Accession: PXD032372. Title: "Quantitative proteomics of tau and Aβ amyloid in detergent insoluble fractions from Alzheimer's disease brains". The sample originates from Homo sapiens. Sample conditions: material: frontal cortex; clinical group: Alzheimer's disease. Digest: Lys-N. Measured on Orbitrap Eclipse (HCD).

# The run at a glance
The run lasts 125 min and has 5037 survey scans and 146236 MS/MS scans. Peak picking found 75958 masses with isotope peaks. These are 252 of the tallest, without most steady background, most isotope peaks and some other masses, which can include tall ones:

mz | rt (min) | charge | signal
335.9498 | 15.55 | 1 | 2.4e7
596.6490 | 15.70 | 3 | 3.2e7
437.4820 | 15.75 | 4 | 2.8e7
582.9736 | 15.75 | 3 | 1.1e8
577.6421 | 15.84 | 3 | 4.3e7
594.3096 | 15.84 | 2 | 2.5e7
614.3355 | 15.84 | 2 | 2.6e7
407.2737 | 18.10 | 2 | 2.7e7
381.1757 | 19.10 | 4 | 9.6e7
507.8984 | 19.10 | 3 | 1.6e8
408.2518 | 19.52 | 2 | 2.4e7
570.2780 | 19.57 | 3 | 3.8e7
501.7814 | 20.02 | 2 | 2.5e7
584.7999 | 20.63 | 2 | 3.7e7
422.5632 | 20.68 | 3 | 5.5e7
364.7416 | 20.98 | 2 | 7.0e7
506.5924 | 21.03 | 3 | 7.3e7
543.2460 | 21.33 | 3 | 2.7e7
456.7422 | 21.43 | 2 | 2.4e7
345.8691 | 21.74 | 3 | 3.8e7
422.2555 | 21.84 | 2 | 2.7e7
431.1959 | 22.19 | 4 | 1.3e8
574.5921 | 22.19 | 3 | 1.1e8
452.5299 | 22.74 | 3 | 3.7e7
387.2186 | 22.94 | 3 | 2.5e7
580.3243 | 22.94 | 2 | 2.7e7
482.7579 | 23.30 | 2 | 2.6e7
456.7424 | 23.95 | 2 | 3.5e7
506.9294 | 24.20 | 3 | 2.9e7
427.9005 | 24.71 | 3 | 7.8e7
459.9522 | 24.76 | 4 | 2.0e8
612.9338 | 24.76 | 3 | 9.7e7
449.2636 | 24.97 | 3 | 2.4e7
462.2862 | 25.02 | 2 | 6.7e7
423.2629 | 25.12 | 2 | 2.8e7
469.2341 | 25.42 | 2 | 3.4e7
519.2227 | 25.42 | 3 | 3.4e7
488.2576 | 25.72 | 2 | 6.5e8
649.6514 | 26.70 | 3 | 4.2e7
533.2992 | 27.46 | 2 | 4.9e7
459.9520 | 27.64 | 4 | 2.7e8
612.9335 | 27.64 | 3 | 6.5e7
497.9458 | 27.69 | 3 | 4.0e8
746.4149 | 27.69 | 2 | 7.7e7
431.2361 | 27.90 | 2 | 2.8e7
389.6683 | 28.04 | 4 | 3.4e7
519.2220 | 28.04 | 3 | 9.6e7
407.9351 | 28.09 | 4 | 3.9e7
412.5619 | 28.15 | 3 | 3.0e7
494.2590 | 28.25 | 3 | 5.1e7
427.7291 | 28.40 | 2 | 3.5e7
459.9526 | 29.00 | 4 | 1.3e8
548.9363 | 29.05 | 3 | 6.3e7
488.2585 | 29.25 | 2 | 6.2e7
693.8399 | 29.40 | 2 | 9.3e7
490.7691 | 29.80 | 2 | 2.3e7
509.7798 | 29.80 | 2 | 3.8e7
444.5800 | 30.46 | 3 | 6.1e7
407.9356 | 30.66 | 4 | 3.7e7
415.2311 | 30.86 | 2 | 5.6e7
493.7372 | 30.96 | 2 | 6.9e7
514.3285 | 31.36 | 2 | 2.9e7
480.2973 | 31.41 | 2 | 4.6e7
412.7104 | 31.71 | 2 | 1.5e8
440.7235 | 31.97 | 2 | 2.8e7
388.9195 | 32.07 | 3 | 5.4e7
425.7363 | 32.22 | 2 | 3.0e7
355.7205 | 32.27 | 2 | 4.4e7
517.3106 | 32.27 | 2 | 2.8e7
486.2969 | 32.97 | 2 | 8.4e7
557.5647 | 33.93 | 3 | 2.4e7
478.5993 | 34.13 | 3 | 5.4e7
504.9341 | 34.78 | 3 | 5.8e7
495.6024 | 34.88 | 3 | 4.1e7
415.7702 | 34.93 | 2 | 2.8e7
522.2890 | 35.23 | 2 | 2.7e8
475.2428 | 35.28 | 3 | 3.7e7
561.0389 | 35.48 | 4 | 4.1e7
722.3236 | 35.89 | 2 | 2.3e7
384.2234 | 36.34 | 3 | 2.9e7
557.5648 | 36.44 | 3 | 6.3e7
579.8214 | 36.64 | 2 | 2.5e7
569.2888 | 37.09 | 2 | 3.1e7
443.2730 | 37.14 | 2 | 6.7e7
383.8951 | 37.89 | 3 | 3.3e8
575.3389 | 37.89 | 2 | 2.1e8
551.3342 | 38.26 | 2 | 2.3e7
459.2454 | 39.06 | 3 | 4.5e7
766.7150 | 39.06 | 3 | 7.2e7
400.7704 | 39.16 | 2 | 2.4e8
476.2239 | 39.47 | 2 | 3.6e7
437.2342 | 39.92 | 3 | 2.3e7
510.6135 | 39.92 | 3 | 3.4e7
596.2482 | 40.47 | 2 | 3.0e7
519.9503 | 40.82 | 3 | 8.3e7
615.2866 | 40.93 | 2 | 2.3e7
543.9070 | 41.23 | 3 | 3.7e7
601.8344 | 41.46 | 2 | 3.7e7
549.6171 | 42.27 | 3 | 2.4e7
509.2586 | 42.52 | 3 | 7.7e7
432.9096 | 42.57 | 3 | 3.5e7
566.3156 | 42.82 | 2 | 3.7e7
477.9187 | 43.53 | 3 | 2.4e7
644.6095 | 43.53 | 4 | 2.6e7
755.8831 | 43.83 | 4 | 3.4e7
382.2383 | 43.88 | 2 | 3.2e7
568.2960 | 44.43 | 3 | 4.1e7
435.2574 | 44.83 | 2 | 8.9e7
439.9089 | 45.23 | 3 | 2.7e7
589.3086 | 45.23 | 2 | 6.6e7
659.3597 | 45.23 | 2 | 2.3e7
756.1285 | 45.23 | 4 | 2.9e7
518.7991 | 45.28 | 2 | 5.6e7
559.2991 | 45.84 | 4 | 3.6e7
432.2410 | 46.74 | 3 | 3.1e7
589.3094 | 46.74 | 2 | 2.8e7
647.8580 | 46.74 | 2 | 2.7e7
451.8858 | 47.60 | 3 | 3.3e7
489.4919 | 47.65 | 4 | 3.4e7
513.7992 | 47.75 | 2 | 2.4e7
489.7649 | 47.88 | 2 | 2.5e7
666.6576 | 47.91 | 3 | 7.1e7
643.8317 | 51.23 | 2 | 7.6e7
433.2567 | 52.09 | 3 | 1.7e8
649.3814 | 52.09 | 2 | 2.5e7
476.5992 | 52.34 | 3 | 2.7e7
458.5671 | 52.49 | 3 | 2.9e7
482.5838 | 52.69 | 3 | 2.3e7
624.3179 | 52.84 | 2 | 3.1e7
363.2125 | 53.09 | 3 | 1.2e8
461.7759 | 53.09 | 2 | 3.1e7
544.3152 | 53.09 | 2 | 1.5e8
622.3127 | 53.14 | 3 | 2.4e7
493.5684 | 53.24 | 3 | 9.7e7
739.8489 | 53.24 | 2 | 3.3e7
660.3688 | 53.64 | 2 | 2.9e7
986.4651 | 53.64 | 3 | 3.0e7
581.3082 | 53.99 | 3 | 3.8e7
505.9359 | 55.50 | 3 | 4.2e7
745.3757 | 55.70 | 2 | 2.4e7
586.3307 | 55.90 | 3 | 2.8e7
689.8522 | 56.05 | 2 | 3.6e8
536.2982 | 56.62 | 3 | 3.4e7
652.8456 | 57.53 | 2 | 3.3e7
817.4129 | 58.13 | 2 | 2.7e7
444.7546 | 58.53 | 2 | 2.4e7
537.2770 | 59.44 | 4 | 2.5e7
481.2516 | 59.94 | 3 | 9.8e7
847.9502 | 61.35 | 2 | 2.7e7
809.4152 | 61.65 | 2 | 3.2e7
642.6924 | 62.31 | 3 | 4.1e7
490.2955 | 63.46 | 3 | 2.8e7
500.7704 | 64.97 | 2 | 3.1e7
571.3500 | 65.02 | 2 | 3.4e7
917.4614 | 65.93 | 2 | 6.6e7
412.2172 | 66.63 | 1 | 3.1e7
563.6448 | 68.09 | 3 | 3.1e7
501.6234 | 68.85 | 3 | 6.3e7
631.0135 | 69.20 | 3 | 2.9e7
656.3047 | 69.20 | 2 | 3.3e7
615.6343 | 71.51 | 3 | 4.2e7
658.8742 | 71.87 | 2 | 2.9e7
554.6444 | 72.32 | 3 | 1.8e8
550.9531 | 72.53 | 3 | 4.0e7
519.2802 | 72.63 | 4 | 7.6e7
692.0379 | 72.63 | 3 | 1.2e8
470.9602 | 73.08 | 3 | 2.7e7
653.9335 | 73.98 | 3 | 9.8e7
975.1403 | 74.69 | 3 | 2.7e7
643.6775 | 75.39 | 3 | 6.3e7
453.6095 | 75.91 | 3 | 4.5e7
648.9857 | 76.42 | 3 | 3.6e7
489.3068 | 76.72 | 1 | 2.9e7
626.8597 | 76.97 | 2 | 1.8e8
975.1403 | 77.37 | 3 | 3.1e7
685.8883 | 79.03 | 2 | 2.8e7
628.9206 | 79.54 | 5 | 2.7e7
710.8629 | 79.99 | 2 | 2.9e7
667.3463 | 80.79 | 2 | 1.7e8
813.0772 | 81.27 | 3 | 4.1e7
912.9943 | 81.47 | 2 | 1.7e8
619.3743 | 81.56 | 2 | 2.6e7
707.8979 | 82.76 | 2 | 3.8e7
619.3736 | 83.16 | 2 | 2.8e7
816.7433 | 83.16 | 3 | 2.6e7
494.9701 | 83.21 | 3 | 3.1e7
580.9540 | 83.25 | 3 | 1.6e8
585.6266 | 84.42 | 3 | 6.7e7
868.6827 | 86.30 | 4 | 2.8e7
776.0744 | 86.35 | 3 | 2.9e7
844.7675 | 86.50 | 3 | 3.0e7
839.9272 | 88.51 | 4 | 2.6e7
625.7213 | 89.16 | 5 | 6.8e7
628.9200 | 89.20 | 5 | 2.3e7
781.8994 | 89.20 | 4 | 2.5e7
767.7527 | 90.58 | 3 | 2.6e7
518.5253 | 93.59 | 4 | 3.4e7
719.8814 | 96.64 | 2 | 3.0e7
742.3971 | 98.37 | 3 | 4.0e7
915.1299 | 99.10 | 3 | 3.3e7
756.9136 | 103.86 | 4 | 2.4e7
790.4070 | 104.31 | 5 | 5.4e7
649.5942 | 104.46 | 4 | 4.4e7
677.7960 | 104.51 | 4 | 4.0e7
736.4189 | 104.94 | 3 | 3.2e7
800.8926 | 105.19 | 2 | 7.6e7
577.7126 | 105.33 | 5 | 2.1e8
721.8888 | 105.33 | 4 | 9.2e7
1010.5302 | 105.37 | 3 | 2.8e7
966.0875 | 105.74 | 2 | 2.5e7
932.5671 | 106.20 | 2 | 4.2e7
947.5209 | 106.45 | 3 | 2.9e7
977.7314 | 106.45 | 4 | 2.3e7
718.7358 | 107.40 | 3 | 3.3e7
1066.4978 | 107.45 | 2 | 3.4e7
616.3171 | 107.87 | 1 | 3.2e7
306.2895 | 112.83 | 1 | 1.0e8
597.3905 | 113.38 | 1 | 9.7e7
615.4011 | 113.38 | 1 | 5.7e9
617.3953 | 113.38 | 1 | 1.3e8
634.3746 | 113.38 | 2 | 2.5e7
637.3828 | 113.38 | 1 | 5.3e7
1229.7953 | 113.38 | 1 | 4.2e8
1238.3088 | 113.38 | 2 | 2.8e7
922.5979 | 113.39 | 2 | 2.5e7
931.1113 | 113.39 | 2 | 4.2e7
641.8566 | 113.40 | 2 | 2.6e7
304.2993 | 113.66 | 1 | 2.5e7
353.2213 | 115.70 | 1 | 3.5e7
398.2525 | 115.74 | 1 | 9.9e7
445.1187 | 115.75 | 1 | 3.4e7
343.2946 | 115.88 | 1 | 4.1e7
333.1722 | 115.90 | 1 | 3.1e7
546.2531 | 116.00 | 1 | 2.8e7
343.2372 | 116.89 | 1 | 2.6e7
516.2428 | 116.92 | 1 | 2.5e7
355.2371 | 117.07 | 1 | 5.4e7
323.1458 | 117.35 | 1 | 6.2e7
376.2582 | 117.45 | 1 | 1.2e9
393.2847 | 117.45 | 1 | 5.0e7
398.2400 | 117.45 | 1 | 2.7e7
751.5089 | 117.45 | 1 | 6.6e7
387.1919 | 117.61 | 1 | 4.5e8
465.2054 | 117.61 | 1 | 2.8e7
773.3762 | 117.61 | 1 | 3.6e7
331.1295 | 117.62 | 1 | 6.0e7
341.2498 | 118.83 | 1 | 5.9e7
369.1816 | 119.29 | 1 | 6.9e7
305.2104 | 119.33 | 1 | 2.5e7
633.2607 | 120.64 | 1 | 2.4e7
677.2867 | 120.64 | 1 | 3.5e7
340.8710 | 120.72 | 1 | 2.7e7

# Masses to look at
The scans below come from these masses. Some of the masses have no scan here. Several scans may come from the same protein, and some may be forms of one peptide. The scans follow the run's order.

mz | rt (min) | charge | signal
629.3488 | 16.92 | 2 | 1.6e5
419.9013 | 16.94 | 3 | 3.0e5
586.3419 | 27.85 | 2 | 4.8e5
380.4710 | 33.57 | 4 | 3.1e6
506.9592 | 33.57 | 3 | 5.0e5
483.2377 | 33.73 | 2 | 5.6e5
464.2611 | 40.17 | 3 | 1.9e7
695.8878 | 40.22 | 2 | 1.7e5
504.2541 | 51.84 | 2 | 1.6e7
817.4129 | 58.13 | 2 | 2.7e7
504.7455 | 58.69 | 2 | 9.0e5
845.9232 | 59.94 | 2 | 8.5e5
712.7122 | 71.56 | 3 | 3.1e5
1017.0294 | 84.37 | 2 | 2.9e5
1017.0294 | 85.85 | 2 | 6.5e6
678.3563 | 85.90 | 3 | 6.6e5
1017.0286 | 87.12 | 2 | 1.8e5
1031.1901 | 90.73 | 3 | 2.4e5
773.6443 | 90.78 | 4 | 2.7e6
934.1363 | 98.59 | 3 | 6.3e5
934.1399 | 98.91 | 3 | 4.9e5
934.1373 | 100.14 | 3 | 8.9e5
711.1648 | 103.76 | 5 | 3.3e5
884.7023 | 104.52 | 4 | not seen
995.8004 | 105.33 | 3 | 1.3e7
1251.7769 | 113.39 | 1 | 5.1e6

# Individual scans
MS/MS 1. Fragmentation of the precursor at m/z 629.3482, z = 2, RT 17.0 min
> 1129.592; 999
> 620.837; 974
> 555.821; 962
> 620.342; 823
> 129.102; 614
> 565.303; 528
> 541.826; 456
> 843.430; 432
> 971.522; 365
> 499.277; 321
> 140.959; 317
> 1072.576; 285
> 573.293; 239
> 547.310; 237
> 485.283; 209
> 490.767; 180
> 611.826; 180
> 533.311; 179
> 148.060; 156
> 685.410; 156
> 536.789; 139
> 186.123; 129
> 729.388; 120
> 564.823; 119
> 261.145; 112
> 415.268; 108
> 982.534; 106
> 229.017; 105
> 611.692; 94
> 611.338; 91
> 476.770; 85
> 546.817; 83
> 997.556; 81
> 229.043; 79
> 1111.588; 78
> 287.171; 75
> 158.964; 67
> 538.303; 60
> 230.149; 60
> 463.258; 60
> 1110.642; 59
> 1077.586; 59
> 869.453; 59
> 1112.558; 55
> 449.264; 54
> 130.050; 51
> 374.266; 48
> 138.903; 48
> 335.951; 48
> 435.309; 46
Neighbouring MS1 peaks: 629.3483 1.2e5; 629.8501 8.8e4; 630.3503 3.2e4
Candidates: {"KGTKNRPGSALE": "firm"}
Labelled peaks:
148.060 y(1)+
261.145 y(2)+
573.293 y(6)+
729.388 y(7)+
843.430 y(8)+
971.522 y(9)+
1072.576 y(10)+
536.789 y(10)++
1129.592 y(11)+
565.303 y(11)++
186.123 b(2)+
287.171 b(3)+
415.268 b(4)+
685.410 b(6)+
997.556 b(10)+
499.277 b(10)++
1110.642 b(11)+
555.821 b(11)++
130.050 y(1)-H2O+
1111.588 y(11)-H2O+
1112.558 y(11)-NH3+
490.767 b(10)-NH3++
546.817 b(11)-H2O++
547.310 b(11)-NH3++
620.342 prec-H2O++
620.837 prec-NH3++
230.149 TK internal

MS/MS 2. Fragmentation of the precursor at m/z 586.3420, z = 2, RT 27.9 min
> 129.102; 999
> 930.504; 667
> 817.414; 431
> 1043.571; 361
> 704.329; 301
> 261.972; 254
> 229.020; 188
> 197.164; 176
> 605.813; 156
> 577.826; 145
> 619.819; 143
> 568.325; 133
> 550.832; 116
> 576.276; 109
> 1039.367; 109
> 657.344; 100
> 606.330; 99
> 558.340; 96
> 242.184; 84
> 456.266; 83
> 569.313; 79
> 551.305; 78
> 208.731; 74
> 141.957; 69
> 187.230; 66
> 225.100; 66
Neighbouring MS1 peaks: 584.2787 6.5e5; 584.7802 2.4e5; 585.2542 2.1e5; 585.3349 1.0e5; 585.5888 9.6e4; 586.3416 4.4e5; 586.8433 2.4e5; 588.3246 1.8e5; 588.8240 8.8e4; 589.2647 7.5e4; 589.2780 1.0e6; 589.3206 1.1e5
Candidates: {"KLLLQQRSDA": "firm"}
Labelled peaks:
576.276 y(5)+
704.329 y(6)+
817.414 y(7)+
930.504 y(8)+
1043.571 y(9)+
242.184 b(2)+
577.826 prec-NH3++

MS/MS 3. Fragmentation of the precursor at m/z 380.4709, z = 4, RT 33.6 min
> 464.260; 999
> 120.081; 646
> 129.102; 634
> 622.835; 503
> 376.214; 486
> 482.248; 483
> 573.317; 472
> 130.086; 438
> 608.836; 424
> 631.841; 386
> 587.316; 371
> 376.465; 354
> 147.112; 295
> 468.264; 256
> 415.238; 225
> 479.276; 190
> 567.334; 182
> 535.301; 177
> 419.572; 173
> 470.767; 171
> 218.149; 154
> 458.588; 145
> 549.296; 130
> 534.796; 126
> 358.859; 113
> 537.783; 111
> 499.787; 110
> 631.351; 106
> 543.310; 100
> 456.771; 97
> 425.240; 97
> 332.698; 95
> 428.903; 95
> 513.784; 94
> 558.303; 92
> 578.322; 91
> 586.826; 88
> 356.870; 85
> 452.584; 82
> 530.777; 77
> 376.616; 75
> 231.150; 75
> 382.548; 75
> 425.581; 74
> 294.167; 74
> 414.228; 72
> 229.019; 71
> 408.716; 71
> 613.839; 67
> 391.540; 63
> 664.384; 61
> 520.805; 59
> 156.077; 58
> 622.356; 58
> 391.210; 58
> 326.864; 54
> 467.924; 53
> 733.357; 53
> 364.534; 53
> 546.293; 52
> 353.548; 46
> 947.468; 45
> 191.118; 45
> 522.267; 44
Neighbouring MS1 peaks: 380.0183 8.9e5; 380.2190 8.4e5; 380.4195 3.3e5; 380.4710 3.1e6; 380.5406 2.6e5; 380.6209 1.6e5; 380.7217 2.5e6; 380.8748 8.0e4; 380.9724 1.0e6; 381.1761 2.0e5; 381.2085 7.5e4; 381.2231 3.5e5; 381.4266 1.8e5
Candidates: {"KFAGRNFRNPLAK": "firm"}
Labelled peaks:
147.112 y(1)+
218.149 y(2)+
586.826 y(10)++
622.356 y(11)++
415.238 y(11)+++
464.260 y(12)+++
546.293 b(9)++
364.534 b(9)+++
129.102 y(1)-H2O+
130.086 y(1)-NH3+
578.322 y(10)-NH3++
613.839 y(11)-NH3++
537.783 b(9)-NH3++
376.214 prec-NH3++++
120.081 imm F
376.465 prec-NH3++++ isotope

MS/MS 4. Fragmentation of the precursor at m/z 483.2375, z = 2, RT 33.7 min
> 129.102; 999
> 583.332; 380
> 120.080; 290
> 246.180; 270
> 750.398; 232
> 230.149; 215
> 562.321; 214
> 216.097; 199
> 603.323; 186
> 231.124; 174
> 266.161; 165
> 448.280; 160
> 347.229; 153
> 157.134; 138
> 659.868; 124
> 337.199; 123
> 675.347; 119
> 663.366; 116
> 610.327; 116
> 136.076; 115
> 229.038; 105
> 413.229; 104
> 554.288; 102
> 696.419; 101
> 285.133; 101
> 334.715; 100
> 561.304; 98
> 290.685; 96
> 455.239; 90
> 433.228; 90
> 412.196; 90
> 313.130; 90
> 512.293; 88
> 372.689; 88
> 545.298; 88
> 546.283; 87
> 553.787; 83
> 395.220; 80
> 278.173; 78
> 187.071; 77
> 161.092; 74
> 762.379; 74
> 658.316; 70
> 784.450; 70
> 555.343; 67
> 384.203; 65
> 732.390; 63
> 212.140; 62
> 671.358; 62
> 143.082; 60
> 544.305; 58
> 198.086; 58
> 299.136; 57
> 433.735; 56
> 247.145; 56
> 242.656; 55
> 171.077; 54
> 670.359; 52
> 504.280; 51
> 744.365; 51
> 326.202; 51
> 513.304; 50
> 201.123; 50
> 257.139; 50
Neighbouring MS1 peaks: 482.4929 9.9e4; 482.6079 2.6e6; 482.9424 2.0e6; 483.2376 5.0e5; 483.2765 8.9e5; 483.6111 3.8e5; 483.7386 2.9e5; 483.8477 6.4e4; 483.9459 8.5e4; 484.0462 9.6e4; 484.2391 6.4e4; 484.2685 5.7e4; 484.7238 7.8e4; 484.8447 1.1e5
Candidates: {"KLDFGNSQG": "fair"}
Labelled peaks:
504.280 b(4)+
561.304 b(5)+
675.347 b(6)+
762.379 b(7)+
187.071 y(2)-NH3+
658.316 b(6)-NH3+
744.365 b(7)-H2O+
372.689 b(7)-H2O++
120.080 imm F
Likely co-fragmented peptide: KHFVALSTNTTKV (3+, m/z 482.61): y(2)+ 246.180, b(2)+ 266.161, y(3)+ 347.229, b(3)+ 413.229, y(4)+ 448.280, y(5)+ 562.321, b(5)+ 583.332, y(6)+ 663.366, b(6)+ 696.419, y(7)+ 750.398

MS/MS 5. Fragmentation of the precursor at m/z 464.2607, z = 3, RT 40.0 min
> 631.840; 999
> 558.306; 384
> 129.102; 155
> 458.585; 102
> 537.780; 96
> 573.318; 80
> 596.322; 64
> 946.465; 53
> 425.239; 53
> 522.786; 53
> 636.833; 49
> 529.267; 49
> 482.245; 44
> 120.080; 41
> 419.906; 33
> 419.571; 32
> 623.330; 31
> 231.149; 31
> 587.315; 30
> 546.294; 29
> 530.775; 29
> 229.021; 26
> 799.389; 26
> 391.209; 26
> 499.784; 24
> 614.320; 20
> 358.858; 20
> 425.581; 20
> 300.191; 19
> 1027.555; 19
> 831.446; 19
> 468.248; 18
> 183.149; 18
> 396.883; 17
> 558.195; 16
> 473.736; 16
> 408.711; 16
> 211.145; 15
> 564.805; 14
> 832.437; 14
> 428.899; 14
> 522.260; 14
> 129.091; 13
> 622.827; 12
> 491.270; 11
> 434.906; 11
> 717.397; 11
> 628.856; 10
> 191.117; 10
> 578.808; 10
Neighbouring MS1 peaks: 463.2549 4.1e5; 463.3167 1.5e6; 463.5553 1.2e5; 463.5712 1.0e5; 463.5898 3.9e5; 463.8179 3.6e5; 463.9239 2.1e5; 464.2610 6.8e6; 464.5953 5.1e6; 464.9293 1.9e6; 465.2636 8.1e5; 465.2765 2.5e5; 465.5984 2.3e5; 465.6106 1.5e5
Against scan 3, this peptide measures about 128.09 Da lighter. Shared peaks include scan 3's b(9)++. Moved by the same mass, divided by the ion's charge: that scan's y(10)++ to 522.786 (y(9)++ here), y(11)++ to 558.306 (y(10)++ here).
Candidates: {"KFAGRNFRNPLA": "firm"}
Labelled peaks:
300.191 y(3)+
717.397 y(6)+
831.446 y(7)+
522.786 y(9)++
558.306 y(10)++
631.840 y(11)++
546.294 b(9)++
623.330 y(11)-NH3++
537.780 b(9)-NH3++
458.585 prec-NH3+++
183.149 PL-CO internal
211.145 PL internal
120.080 imm F

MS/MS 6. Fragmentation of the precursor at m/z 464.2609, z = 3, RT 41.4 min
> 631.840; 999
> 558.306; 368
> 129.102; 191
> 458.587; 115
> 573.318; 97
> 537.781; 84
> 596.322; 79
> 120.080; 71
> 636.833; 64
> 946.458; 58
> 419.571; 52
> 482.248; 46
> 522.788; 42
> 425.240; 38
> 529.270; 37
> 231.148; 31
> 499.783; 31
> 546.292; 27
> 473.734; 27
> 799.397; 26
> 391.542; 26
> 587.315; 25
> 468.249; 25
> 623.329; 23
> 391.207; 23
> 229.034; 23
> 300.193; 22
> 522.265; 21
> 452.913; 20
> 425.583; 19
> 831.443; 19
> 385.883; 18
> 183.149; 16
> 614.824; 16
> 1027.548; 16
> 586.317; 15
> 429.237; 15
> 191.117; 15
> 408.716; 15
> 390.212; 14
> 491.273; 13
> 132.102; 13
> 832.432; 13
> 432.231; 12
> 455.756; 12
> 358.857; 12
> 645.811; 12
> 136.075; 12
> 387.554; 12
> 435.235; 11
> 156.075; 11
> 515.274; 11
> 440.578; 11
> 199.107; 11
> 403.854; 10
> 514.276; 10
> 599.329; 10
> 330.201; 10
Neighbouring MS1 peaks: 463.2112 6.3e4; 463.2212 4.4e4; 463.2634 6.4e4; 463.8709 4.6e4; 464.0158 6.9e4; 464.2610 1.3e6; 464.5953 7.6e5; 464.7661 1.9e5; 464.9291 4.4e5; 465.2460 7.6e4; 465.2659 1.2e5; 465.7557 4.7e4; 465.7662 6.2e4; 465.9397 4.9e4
Same precursor as scan 5. Shared peaks include scan 5's b(9)++, y(3)+, y(7)+, y(9)++, y(10)++ and y(11)++.
Candidates: {"KFAGRNFRNPLA": "good"}
Labelled peaks:
300.193 y(3)+
831.443 y(7)+
522.788 y(9)++
558.306 y(10)++
631.840 y(11)++
546.292 b(9)++
1027.548 y(9)-NH3+
514.276 y(9)-NH3++
623.329 y(11)-NH3++
537.781 b(9)-NH3++
458.587 prec-NH3+++
432.231 FAGR internal
515.274 FRNP internal
120.080 imm F

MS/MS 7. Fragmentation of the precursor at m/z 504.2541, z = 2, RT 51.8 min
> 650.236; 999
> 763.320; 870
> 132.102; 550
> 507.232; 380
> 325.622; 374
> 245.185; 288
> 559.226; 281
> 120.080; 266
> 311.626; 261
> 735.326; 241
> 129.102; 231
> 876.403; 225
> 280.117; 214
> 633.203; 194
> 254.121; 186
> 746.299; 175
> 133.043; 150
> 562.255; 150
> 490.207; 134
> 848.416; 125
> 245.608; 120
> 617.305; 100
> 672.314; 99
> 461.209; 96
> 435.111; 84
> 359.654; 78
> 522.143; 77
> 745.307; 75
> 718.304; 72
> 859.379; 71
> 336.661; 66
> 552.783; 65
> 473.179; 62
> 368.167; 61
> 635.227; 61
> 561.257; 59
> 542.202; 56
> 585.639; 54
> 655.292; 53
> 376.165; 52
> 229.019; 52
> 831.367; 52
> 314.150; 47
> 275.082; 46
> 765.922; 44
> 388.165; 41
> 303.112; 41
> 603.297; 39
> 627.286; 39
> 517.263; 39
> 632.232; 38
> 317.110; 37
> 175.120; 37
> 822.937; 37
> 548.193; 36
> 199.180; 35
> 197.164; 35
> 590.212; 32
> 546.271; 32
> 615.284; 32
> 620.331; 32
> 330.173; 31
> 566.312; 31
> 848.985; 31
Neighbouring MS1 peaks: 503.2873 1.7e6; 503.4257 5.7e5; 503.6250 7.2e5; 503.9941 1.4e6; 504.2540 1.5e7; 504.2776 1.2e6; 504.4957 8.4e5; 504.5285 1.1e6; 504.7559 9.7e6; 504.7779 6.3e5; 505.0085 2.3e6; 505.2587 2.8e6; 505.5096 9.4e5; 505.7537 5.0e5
Candidates: {"KSC[Carbamidomethyl]NC[Carbamidomethyl]LLL": "firm"}
Labelled peaks:
132.102 y(1)+
245.185 y(2)+
376.165 b(3)+
490.207 b(4)+
245.608 b(4)++
650.236 b(5)+
325.622 b(5)++
763.320 b(6)+
876.403 b(7)+
473.179 b(4)-NH3+
632.232 b(5)-H2O+
317.110 b(5)-NH3++
745.307 b(6)-H2O+
746.299 b(6)-NH3+
859.379 b(7)-NH3+
735.326 a(6)+
275.082 C[Carbamidomethyl]N internal
388.165 NC[Carbamidomethyl]L internal
435.111 C[Carbamidomethyl]NC[Carbamidomethyl] internal
522.143 SC[Carbamidomethyl]NC[Carbamidomethyl] internal
548.193 C[Carbamidomethyl]NC[Carbamidomethyl]L internal
133.043 imm C(cam)

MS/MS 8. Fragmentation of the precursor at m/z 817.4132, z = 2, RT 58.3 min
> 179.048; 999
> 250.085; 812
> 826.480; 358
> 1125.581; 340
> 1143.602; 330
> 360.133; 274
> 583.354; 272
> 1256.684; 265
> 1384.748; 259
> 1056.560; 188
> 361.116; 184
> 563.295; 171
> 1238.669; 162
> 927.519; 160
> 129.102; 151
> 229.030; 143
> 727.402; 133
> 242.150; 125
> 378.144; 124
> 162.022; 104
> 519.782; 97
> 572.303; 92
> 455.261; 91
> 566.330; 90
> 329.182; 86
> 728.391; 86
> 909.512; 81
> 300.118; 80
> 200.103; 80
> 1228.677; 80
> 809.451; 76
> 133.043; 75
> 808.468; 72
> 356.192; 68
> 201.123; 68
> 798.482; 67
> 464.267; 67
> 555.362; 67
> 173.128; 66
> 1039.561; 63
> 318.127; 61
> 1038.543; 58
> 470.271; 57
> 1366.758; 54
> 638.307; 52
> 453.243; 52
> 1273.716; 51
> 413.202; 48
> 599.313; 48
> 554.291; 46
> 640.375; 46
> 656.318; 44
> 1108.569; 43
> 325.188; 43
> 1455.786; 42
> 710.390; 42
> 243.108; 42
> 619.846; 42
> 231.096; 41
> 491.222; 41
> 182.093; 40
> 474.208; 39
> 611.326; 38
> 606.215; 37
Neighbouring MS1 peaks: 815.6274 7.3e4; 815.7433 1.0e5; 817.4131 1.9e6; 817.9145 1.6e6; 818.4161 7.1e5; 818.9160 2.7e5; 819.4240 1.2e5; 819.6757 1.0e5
Candidates: {"KVNQIGSVTESLQAC[Carbamidomethyl]": "fair", "KVNQIGSVTESIQAC[Carbamidomethyl]": "speculative"}
These differ only by I and L, which have the same mass.
Labelled peaks for the leading candidate:
179.048 y(1)+
250.085 y(2)+
378.144 y(3)+
491.222 y(4)+
470.271 b(4)+
583.354 b(5)+
640.375 b(6)+
727.402 b(7)+
826.480 b(8)+
927.519 b(9)+
464.267 b(9)++
1056.560 b(10)+
1143.602 b(11)+
572.303 b(11)++
1256.684 b(12)+
1384.748 b(13)+
1455.786 b(14)+
728.391 b(14)++
360.133 y(3)-H2O+
361.116 y(3)-NH3+
474.208 y(4)-NH3+
325.188 b(3)-NH3+
453.243 b(4)-NH3+
566.330 b(5)-NH3+
710.390 b(7)-NH3+
808.468 b(8)-H2O+
809.451 b(8)-NH3+
909.512 b(9)-H2O+
455.261 b(9)-H2O++
1038.543 b(10)-H2O+
519.782 b(10)-H2O++
1125.581 b(11)-H2O+
563.295 b(11)-H2O++
1238.669 b(12)-H2O+
619.846 b(12)-H2O++
555.362 a(5)+
798.482 a(8)+
173.128 VT-CO internal
200.103 QA internal
201.123 VT internal
231.096 TE internal
242.150 QI internal
243.108 NQ internal
300.118 TES-H2O internal
318.127 TES internal
329.182 SLQ internal
356.192 NQI internal
133.043 imm C(cam)

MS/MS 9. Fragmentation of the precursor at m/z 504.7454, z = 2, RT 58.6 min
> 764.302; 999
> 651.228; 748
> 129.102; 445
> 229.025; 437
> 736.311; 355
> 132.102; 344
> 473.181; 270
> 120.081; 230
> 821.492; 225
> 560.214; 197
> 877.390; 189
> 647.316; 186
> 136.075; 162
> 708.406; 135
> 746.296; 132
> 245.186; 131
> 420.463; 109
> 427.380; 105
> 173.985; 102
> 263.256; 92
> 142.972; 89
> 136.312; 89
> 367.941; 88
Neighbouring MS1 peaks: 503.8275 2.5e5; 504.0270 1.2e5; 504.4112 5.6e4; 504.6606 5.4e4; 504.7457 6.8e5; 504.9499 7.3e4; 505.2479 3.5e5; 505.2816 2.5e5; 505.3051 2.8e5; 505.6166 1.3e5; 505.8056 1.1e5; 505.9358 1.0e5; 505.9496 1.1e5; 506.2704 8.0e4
Relative to scan 7, this peptide measures about 0.98 Da heavier. The peaks in common include scan 7's y(1)+ and y(2)+. Shifted by that mass: that scan's b(5)+ to 651.228, b(6)+ to 764.302, b(7)+ to 877.390.
Candidates: {"KSC[Carbamidomethyl]N[Deamidated]C[Carbamidomethyl]LLL": "fair"}
Labelled peaks:
132.102 y(1)+
245.186 y(2)+
651.228 b(5)+
764.302 b(6)+
877.390 b(7)+
473.181 b(4)-H2O+
746.296 b(6)-H2O+
736.311 a(6)+

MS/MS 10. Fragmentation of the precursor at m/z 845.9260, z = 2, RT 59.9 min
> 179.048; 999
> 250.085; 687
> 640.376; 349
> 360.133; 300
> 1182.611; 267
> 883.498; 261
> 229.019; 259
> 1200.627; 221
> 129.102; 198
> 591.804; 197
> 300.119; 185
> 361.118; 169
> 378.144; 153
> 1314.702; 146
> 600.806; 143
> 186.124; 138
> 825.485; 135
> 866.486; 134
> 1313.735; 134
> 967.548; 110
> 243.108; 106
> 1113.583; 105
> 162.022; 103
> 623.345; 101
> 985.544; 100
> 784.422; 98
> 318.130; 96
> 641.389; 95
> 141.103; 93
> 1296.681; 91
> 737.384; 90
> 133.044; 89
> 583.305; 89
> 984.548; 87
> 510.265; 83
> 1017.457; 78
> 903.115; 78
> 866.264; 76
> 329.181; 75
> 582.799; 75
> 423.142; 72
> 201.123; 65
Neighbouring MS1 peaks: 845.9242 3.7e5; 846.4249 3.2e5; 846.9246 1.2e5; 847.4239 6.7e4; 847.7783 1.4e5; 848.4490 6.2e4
Candidates: {"[Carbamidomethyl]-KVNQIGSVTESLQAC[Carbamidomethyl]": "fair", "[Carbamidomethyl]-KVNQIGSVTESIQAC[Carbamidomethyl]": "speculative"}
These differ only by I and L, which have the same mass.
Labelled peaks for the leading candidate:
179.048 y(1)+
250.085 y(2)+
378.144 y(3)+
186.124 b(1)+
640.376 b(5)+
784.422 b(7)+
883.498 b(8)+
984.548 b(9)+
1113.583 b(10)+
1200.627 b(11)+
600.806 b(11)++
360.133 y(3)-H2O+
361.118 y(3)-NH3+
510.265 b(4)-NH3+
623.345 b(5)-NH3+
866.486 b(8)-NH3+
1182.611 b(11)-H2O+
591.804 b(11)-H2O++
1296.681 b(12)-NH3+
201.123 VT internal
243.108 NQ internal
300.119 TES-H2O internal
318.130 TES internal
329.181 SLQ internal
133.044 imm C(cam)
985.544 b(9)+ isotope

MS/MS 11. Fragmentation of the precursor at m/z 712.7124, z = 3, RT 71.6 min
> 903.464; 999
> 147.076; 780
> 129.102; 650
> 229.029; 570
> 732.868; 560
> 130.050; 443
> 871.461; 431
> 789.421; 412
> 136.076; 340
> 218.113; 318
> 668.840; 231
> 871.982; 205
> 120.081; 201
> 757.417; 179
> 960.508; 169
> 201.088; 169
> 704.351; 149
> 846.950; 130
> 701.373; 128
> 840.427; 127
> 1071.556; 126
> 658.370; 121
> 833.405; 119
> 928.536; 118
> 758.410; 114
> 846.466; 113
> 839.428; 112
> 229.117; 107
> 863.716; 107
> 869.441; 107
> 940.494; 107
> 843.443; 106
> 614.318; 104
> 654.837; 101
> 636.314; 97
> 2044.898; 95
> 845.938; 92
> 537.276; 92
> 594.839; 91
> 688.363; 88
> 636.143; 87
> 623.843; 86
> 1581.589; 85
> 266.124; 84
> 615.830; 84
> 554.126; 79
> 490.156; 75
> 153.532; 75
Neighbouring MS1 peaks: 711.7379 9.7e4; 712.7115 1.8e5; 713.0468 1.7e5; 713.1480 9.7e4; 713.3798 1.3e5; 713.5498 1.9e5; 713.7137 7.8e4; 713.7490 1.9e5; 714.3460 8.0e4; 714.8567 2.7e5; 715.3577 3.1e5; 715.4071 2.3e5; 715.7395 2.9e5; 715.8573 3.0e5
Candidates: {"RM[Oxidation]VLAAAGGVEHQQLLDLAQ": "firm"}
Labelled peaks:
147.076 y(1)+
218.113 y(2)+
704.351 y(13)++
658.370 b(6)+
843.443 b(9)+
1071.556 b(11)+
668.840 b(13)++
732.868 b(14)++
789.421 b(15)++
903.464 b(17)++
130.050 y(1)-NH3+
201.088 y(2)-NH3+
229.117 VE internal
266.124 HQ internal

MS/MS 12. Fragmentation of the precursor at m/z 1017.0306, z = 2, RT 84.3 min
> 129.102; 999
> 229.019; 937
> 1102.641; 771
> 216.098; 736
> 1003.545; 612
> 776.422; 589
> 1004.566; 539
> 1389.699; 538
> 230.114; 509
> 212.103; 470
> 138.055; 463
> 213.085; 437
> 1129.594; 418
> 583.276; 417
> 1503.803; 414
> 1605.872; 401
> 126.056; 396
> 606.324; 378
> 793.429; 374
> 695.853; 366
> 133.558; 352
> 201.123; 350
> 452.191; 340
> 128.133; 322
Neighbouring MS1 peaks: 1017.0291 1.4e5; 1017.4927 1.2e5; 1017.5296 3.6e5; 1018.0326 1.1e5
Candidates: {"KFTASAGIQVVGDDLTVTNP": "good"}
Labelled peaks:
230.114 y(2)+
1129.594 y(11)+
606.324 b(6)+
776.422 b(8)+
1003.545 b(10)+
1102.641 b(11)+
1389.699 b(14)+
212.103 y(2)-H2O+
213.085 y(2)-NH3+
793.429 b(16)-H2O++
216.098 SAG internal

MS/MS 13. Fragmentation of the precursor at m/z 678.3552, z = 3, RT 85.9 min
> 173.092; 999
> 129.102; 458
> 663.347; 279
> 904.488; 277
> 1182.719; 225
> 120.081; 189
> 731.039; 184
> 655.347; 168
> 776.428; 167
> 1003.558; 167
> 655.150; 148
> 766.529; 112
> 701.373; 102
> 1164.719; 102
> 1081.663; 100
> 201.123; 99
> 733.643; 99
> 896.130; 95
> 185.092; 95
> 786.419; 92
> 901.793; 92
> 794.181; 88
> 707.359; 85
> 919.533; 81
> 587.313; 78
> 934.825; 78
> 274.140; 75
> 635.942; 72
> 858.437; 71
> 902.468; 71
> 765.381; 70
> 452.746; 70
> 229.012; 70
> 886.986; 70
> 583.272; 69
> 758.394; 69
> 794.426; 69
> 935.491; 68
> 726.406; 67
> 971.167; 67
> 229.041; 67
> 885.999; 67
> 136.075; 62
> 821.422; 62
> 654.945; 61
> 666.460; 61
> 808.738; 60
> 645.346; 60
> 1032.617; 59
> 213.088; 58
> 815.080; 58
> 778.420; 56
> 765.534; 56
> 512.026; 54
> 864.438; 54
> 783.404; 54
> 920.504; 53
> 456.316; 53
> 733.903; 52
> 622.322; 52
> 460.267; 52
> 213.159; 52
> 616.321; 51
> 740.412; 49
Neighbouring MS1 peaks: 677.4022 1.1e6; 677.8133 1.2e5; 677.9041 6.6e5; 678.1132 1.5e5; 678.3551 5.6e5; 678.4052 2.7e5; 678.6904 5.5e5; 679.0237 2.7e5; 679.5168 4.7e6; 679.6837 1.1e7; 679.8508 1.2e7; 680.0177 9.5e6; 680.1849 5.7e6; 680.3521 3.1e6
Candidates: {"KFTASAGIQVVGDDLTVTNP": "good"}
Labelled peaks:
663.347 b(7)+
776.428 b(8)+
904.488 b(9)+
452.746 b(9)++
1003.558 b(10)+
902.468 b(18)++
213.088 y(2)-NH3+
120.081 imm F

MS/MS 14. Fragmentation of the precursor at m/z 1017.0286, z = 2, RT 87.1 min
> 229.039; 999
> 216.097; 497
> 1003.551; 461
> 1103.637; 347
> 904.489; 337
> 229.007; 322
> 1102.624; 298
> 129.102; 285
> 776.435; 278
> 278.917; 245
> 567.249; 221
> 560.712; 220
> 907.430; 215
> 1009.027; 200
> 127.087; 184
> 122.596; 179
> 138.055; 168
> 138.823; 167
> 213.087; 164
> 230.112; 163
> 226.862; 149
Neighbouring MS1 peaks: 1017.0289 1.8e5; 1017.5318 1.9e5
Same neutral mass as scan 13, at another charge. Shared peaks include scan 13's b(8)+, b(9)+ and b(10)+.
Candidates: {"KFTASAGIQVVGDDLTVTNP": "good"}
Labelled peaks:
230.112 y(2)+
776.435 b(8)+
904.489 b(9)+
1003.551 b(10)+
1102.624 b(11)+
213.087 y(2)-NH3+
216.097 SAG internal
1103.637 b(11)+ isotope

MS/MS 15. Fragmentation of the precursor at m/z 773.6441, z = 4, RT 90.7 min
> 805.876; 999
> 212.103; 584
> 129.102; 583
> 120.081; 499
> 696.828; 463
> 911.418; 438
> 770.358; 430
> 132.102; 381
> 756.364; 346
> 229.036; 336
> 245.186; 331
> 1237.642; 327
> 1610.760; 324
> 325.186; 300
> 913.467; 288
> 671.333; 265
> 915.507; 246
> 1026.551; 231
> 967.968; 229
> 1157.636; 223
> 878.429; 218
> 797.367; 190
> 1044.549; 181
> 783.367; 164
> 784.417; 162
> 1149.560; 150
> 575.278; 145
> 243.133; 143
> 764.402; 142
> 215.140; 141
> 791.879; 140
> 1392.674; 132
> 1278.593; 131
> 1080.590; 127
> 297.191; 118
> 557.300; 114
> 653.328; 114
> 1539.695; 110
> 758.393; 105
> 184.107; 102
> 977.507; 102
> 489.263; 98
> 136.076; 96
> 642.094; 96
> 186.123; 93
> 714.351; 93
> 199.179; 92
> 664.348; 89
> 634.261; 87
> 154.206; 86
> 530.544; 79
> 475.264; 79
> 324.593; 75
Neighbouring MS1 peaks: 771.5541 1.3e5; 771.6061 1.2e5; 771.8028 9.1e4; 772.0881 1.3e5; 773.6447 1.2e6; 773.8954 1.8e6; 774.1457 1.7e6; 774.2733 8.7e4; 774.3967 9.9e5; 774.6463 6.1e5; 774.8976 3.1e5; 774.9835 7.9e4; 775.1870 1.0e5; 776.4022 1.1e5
Candidates: {"KYGKDATNVGDEGGFAPNILENKEGLELL": "firm"}
Labelled peaks:
132.102 y(1)+
245.186 y(2)+
915.507 y(8)+
1044.549 y(9)+
1157.636 y(10)+
764.402 b(7)+
878.429 b(8)+
977.507 b(9)+
489.263 b(9)++
1149.560 b(11)+
575.278 b(11)++
1278.593 b(12)+
696.828 b(14)++
1539.695 b(15)+
770.358 b(15)++
1610.760 b(16)+
805.876 b(16)++
911.418 b(18)++
967.968 b(19)++
1026.551 y(9)-H2O+
797.367 b(16)-NH3++
184.107 PN-CO internal
186.123 GK internal
212.103 PN internal
215.140 LE-CO internal
243.133 LE internal
325.186 PNI internal
120.081 imm F
136.076 imm Y

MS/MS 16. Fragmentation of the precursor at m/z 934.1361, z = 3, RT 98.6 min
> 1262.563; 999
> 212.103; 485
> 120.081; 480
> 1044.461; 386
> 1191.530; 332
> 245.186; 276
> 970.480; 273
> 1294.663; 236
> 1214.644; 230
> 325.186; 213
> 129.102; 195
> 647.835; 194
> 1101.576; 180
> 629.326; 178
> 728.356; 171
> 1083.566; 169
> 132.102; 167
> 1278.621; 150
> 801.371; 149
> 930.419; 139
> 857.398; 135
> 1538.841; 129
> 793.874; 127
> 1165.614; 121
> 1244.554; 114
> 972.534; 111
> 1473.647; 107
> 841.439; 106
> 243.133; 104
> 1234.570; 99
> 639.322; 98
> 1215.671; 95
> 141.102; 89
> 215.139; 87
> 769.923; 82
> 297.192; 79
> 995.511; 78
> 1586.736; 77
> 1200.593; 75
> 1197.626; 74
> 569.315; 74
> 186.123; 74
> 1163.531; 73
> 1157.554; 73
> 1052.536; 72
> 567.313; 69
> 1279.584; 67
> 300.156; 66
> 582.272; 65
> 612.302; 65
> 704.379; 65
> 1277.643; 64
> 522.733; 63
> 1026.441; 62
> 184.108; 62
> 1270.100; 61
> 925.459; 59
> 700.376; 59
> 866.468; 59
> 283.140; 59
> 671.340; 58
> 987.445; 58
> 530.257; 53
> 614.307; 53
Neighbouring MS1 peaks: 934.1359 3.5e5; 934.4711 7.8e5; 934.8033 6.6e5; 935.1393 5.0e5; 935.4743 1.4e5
Candidates: {"KDATNVGDEGGFAPNILENK[Carbamidomethyl]EGLELL": "speculative", "KDATNVGDEGGFAPNILENKE[Carbamidomethyl]GLELL": "speculative"}
Too few site-determining ions to place the modification firmly.
Labelled peaks for the leading candidate:
132.102 y(1)+
245.186 y(2)+
972.534 y(8)+
1101.576 y(9)+
1214.644 y(10)+
1538.841 y(13)+
769.923 y(13)++
530.257 b(5)+
629.326 b(6)+
801.371 b(8)+
930.419 b(9)+
987.445 b(10)+
1044.461 b(11)+
522.733 b(11)++
1191.530 b(12)+
1262.563 b(13)+
1473.647 b(15)+
1586.736 b(16)+
793.874 b(16)++
1157.554 b(22)++
1278.621 b(24)++
1083.566 y(9)-H2O+
1197.626 y(10)-NH3+
612.302 b(6)-NH3+
1026.441 b(11)-H2O+
1244.554 b(13)-H2O+
1270.100 b(24)-NH3++
1163.531 a(12)+
1234.570 a(13)+
184.108 PN-CO internal
212.103 PN internal
215.139 LE-CO internal
243.133 LE internal
283.140 APN internal
300.156 EGL internal
325.186 PNI internal
567.313 PNILE internal
120.081 imm F

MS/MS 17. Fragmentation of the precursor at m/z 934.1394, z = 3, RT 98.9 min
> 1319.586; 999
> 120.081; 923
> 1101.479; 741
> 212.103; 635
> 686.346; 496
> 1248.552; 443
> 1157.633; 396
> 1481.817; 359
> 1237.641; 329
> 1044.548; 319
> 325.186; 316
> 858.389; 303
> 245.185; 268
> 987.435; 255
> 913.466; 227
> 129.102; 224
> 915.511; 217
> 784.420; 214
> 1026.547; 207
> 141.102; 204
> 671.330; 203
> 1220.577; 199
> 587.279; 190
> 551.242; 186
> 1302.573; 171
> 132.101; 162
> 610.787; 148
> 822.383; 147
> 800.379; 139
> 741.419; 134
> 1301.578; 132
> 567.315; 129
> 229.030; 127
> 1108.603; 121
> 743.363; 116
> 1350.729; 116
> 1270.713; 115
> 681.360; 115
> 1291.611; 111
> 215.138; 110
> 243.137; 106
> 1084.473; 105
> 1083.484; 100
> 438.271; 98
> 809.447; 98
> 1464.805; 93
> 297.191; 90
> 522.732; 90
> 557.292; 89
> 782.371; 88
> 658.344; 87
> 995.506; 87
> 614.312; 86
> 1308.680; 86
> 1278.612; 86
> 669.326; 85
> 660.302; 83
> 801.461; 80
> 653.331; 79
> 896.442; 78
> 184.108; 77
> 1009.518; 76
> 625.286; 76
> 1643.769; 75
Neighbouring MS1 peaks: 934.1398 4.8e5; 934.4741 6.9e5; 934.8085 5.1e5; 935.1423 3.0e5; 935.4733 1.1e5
Candidates: {"KD[Carbamidomethyl]ATNVGDEGGFAPNILENKEGLELL": "tentative", "[Carbamidomethyl]-KDATNVGDEGGFAPNILENKEGLELL": "speculative"}
Too few site-determining ions to place the modification firmly.
Labelled peaks for the leading candidate:
132.101 y(1)+
245.185 y(2)+
801.461 y(7)+
915.511 y(8)+
1044.548 y(9)+
1157.633 y(10)+
1270.713 y(11)+
1481.817 y(13)+
741.419 y(13)++
587.279 b(5)+
686.346 b(6)+
743.363 b(7)+
858.389 b(8)+
987.435 b(9)+
522.732 b(10)++
1101.479 b(11)+
551.242 b(11)++
1248.552 b(12)+
1319.586 b(13)+
660.302 b(13)++
1643.769 b(16)+
822.383 b(16)++
1278.612 b(24)++
1026.547 y(9)-H2O+
1464.805 y(13)-NH3+
669.326 b(6)-NH3+
1301.578 b(13)-H2O+
1302.573 b(13)-NH3+
184.108 PN-CO internal
212.103 PN internal
325.186 PNI internal
438.271 PNIL internal
567.315 PNILE internal
681.360 PNILEN internal
120.081 imm F

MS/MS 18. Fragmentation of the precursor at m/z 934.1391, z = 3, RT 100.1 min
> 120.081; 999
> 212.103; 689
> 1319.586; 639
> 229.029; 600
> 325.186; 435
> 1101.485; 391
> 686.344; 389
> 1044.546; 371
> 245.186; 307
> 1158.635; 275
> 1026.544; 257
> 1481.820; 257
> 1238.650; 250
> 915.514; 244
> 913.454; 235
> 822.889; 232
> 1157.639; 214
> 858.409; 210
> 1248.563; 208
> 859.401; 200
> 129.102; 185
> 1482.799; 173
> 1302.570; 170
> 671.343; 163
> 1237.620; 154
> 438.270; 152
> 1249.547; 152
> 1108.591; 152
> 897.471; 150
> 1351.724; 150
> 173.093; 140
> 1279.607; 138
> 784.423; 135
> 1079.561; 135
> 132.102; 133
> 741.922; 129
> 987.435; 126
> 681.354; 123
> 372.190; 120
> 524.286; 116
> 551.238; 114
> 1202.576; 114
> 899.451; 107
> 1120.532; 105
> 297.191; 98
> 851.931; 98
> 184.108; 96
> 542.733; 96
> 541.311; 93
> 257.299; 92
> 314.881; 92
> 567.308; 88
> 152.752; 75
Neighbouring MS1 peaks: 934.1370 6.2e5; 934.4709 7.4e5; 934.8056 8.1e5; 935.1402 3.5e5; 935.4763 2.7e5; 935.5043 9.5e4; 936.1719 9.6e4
Candidates: {"[Carbamidomethyl]-KDATNVGDEGGFAPNILENKEGLELL": "speculative", "KD[Carbamidomethyl]ATNVGDEGGFAPNILENKEGLELL": "speculative"}
Too few site-determining ions to place the modification firmly.
Labelled peaks for the leading candidate:
132.102 y(1)+
245.186 y(2)+
915.514 y(8)+
1044.546 y(9)+
1157.639 y(10)+
1481.820 y(13)+
372.190 b(3)+
686.344 b(6)+
858.409 b(8)+
987.435 b(9)+
1101.485 b(11)+
551.238 b(11)++
1248.563 b(12)+
1319.586 b(13)+
1026.544 y(9)-H2O+
542.733 b(11)-NH3++
1302.570 b(13)-NH3+
1120.532 b(21)-NH3++
173.093 AT internal
184.108 PN-CO internal
212.103 PN internal
325.186 PNI internal
438.270 PNIL internal
681.354 PNILEN internal
120.081 imm F
1158.635 y(10)+ isotope

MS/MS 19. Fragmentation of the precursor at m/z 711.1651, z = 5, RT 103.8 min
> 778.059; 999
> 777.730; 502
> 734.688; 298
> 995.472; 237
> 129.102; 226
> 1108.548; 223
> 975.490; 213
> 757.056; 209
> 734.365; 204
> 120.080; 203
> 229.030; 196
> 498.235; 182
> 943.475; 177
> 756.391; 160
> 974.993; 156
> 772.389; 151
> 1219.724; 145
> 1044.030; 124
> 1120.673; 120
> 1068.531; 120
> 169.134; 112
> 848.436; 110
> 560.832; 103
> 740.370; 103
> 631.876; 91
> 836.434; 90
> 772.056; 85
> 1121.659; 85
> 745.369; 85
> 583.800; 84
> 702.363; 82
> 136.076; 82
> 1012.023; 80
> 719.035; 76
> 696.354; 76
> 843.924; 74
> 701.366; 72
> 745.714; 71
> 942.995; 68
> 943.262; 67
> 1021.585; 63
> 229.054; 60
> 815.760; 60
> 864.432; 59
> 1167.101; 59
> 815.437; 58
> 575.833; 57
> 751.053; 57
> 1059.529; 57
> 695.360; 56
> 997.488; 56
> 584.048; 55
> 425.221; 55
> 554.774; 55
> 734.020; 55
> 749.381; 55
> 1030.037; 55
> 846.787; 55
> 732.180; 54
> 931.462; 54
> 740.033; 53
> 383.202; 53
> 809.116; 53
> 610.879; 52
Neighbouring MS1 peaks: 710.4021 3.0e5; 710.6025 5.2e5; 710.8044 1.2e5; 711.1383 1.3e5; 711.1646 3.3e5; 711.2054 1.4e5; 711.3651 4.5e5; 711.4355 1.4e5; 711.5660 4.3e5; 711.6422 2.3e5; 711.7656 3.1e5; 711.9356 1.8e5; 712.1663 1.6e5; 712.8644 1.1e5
Candidates: {"KLAMQEFM[Oxidation]ILPVGAANFREAM[Oxidation]RIGAEVYHNL": "good", "KLAM[Oxidation]QEFMILPVGAANFREAM[Oxidation]RIGAEVYHNL": "speculative"}
Too few site-determining ions to place the modification firmly.
Labelled peaks for the leading candidate:
383.202 y(3)+
695.360 y(12)++
745.369 y(20)+++
777.730 y(21)+++
815.437 y(22)+++
701.366 b(6)+
848.436 b(7)+
995.472 b(8)+
498.235 b(8)++
1108.548 b(9)+
554.774 b(9)++
1059.529 y(19)-NH3++
120.080 imm F
136.076 imm Y
778.059 y(21)+++ isotope

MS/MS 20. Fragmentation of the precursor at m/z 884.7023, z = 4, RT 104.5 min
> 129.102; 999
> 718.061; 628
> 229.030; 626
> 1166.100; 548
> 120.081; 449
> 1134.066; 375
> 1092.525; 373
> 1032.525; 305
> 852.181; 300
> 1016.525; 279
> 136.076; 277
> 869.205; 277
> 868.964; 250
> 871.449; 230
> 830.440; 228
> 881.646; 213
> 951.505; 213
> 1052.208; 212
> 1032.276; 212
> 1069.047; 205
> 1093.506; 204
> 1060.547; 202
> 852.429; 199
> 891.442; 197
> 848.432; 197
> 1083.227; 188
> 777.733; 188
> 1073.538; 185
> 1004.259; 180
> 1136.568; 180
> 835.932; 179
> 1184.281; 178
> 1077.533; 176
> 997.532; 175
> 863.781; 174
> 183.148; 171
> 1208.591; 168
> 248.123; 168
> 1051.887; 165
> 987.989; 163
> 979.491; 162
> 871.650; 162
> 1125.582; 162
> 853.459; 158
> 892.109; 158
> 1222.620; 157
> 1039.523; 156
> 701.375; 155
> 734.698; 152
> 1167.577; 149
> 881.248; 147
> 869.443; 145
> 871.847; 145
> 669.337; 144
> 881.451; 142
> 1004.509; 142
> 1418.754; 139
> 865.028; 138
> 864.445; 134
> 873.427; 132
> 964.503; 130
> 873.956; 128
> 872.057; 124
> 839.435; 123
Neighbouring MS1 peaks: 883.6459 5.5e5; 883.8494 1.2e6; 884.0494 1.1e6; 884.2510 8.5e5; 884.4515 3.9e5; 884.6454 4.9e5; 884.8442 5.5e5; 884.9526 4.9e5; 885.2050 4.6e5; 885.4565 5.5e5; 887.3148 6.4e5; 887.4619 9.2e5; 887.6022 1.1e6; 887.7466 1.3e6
Against scan 19, the neutral mass is about 16.01 Da lighter. The peaks in common include scan 19's b(6)+, b(7)+ and y(21)+++.
Candidates: {"KLAMQEFMILPVGAANFREAM[Oxidation]RIGAEVYHNL": "good"}
Labelled peaks:
1039.523 y(18)++
1166.100 y(21)++
777.733 y(21)+++
1222.620 y(22)++
1136.568 y(30)+++
701.375 b(6)+
848.432 b(7)+
979.491 b(8)+
964.503 b(26)+++
997.532 b(27)+++
1051.887 b(28)+++
830.440 b(7)-H2O+
120.081 imm F
136.076 imm Y

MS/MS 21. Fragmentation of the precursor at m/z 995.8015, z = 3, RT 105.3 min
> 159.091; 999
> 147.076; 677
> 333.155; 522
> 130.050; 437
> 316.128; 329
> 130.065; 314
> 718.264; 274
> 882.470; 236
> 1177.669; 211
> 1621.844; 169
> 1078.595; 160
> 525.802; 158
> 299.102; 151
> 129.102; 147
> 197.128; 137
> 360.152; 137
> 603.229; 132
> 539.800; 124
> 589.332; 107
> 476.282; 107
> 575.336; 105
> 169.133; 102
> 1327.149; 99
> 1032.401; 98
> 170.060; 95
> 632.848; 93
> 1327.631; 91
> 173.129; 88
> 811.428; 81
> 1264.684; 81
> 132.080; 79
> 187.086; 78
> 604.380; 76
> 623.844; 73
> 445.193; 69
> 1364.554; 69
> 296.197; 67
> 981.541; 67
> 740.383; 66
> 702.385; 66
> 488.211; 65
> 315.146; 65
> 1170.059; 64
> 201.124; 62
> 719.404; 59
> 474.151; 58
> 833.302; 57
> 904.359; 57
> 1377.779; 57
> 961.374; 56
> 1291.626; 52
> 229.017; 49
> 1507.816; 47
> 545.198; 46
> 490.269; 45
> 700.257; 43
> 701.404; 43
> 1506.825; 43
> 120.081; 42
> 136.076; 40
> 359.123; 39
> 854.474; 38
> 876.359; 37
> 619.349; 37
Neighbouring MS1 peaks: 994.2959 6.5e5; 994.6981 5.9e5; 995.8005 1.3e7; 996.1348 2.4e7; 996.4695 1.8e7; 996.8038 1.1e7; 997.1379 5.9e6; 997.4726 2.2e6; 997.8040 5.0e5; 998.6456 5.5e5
Candidates: {"KSFIKDYPVVSIEDPFDQDDWGAWQ": "firm"}
Labelled peaks:
147.076 y(1)+
333.155 y(2)+
1364.554 y(11)+
476.282 b(4)+
604.380 b(5)+
719.404 b(6)+
882.470 b(7)+
490.269 b(8)++
1078.595 b(9)+
539.800 b(9)++
1177.669 b(10)+
589.332 b(10)++
1264.684 b(11)+
632.848 b(11)++
1377.779 b(12)+
1506.825 b(13)+
1621.844 b(14)+
811.428 b(14)++
1170.059 b(20)++
1291.626 b(22)++
1327.149 b(23)++
130.050 y(1)-NH3+
315.146 y(2)-H2O+
316.128 y(2)-NH3+
701.404 b(6)-H2O+
702.385 b(6)-NH3+
623.844 b(11)-H2O++
854.474 a(7)+
169.133 PV-CO internal
173.129 SI-CO internal
197.128 PV internal
201.124 SI internal
296.197 PVV internal
445.193 SIED internal
488.211 PFDQ internal
545.198 QDDW internal
718.264 PFDQDD internal
120.081 imm F
136.076 imm Y
159.091 imm W
1507.816 b(13)+ isotope

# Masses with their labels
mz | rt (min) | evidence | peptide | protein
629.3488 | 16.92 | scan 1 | KGTKNRPGSALE | UQCRC1
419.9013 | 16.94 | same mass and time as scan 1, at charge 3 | KGTKNRPGSALE | UQCRC1
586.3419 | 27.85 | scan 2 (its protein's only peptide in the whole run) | KLLLQQRSDA | IDI1 (rests on one peptide)
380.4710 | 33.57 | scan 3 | KFAGRNFRNPLAK | ENO1
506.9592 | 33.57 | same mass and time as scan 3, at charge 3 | KFAGRNFRNPLAK | ENO1
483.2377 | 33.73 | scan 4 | KLDFGNSQG (uncertain) | GGCT, if the peptide is right
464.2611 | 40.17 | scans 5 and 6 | KFAGRNFRNPLA | ENO1
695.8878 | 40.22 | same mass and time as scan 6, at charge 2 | KFAGRNFRNPLA | ENO1
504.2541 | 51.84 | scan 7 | KSC[Carbamidomethyl]NC[Carbamidomethyl]LLL | ENO1
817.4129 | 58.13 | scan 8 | KVNQIGSVTESLQAC[Carbamidomethyl] (I or L uncertain) | ENO1 (or a close relative)
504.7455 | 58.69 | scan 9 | KSC[Carbamidomethyl]N[Deamidated]C[Carbamidomethyl]LLL (uncertain) | ENO1, if the peptide is right
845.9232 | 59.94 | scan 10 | [Carbamidomethyl]-KVNQIGSVTESLQAC[Carbamidomethyl] (I or L uncertain) | ENO1 (or a close relative)
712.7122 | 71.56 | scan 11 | RM[Oxidation]VLAAAGGVEHQQLLDLAQ | UQCRC1
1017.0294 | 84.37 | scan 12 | KFTASAGIQVVGDDLTVTNP | ENO1
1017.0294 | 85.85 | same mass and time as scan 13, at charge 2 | KFTASAGIQVVGDDLTVTNP | ENO1
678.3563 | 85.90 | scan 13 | KFTASAGIQVVGDDLTVTNP | ENO1
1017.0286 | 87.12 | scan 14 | KFTASAGIQVVGDDLTVTNP | ENO1
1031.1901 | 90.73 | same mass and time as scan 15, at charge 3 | KYGKDATNVGDEGGFAPNILENKEGLELL | ENO1
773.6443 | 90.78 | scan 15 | KYGKDATNVGDEGGFAPNILENKEGLELL | ENO1
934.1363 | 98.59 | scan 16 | KDATNVGDEGGFAPNILENK[Carbamidomethyl]EGLELL (only a guess) | ENO1, if the peptide is right
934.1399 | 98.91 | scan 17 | KD[Carbamidomethyl]ATNVGDEGGFAPNILENKEGLELL (only a guess) | ENO1, if the peptide is right
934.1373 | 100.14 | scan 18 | [Carbamidomethyl]-KDATNVGDEGGFAPNILENKEGLELL (only a guess) | ENO1, if the peptide is right
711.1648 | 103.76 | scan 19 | KLAMQEFM[Oxidation]ILPVGAANFREAM[Oxidation]RIGAEVYHNL (site uncertain) | ENO1
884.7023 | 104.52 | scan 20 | KLAMQEFMILPVGAANFREAM[Oxidation]RIGAEVYHNL | ENO1
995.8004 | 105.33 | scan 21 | KSFIKDYPVVSIEDPFDQDDWGAWQ | ENO1
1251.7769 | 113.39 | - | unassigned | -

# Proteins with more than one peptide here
- Scans 1 and 11: 2 peptides of Cytochrome b-c1 complex subunit 1, mitochondrial (UQCRC1, P31930). These scans cover residues 99-110 and 228-247 of its 480 residues.
- Scans 3, 5, 6, 7, 8, 10, 12, 13, 14, 15, 19, 20 and 21: 8 peptides of Alpha-enolase (ENO1, P06733). These scans cover residues 162-192, 199-227, 281-325, 335-357 and 422-434 of its 434 residues. 1 of the peptides could also come from a close relative. Scans 9, 16, 17 and 18 may belong here too.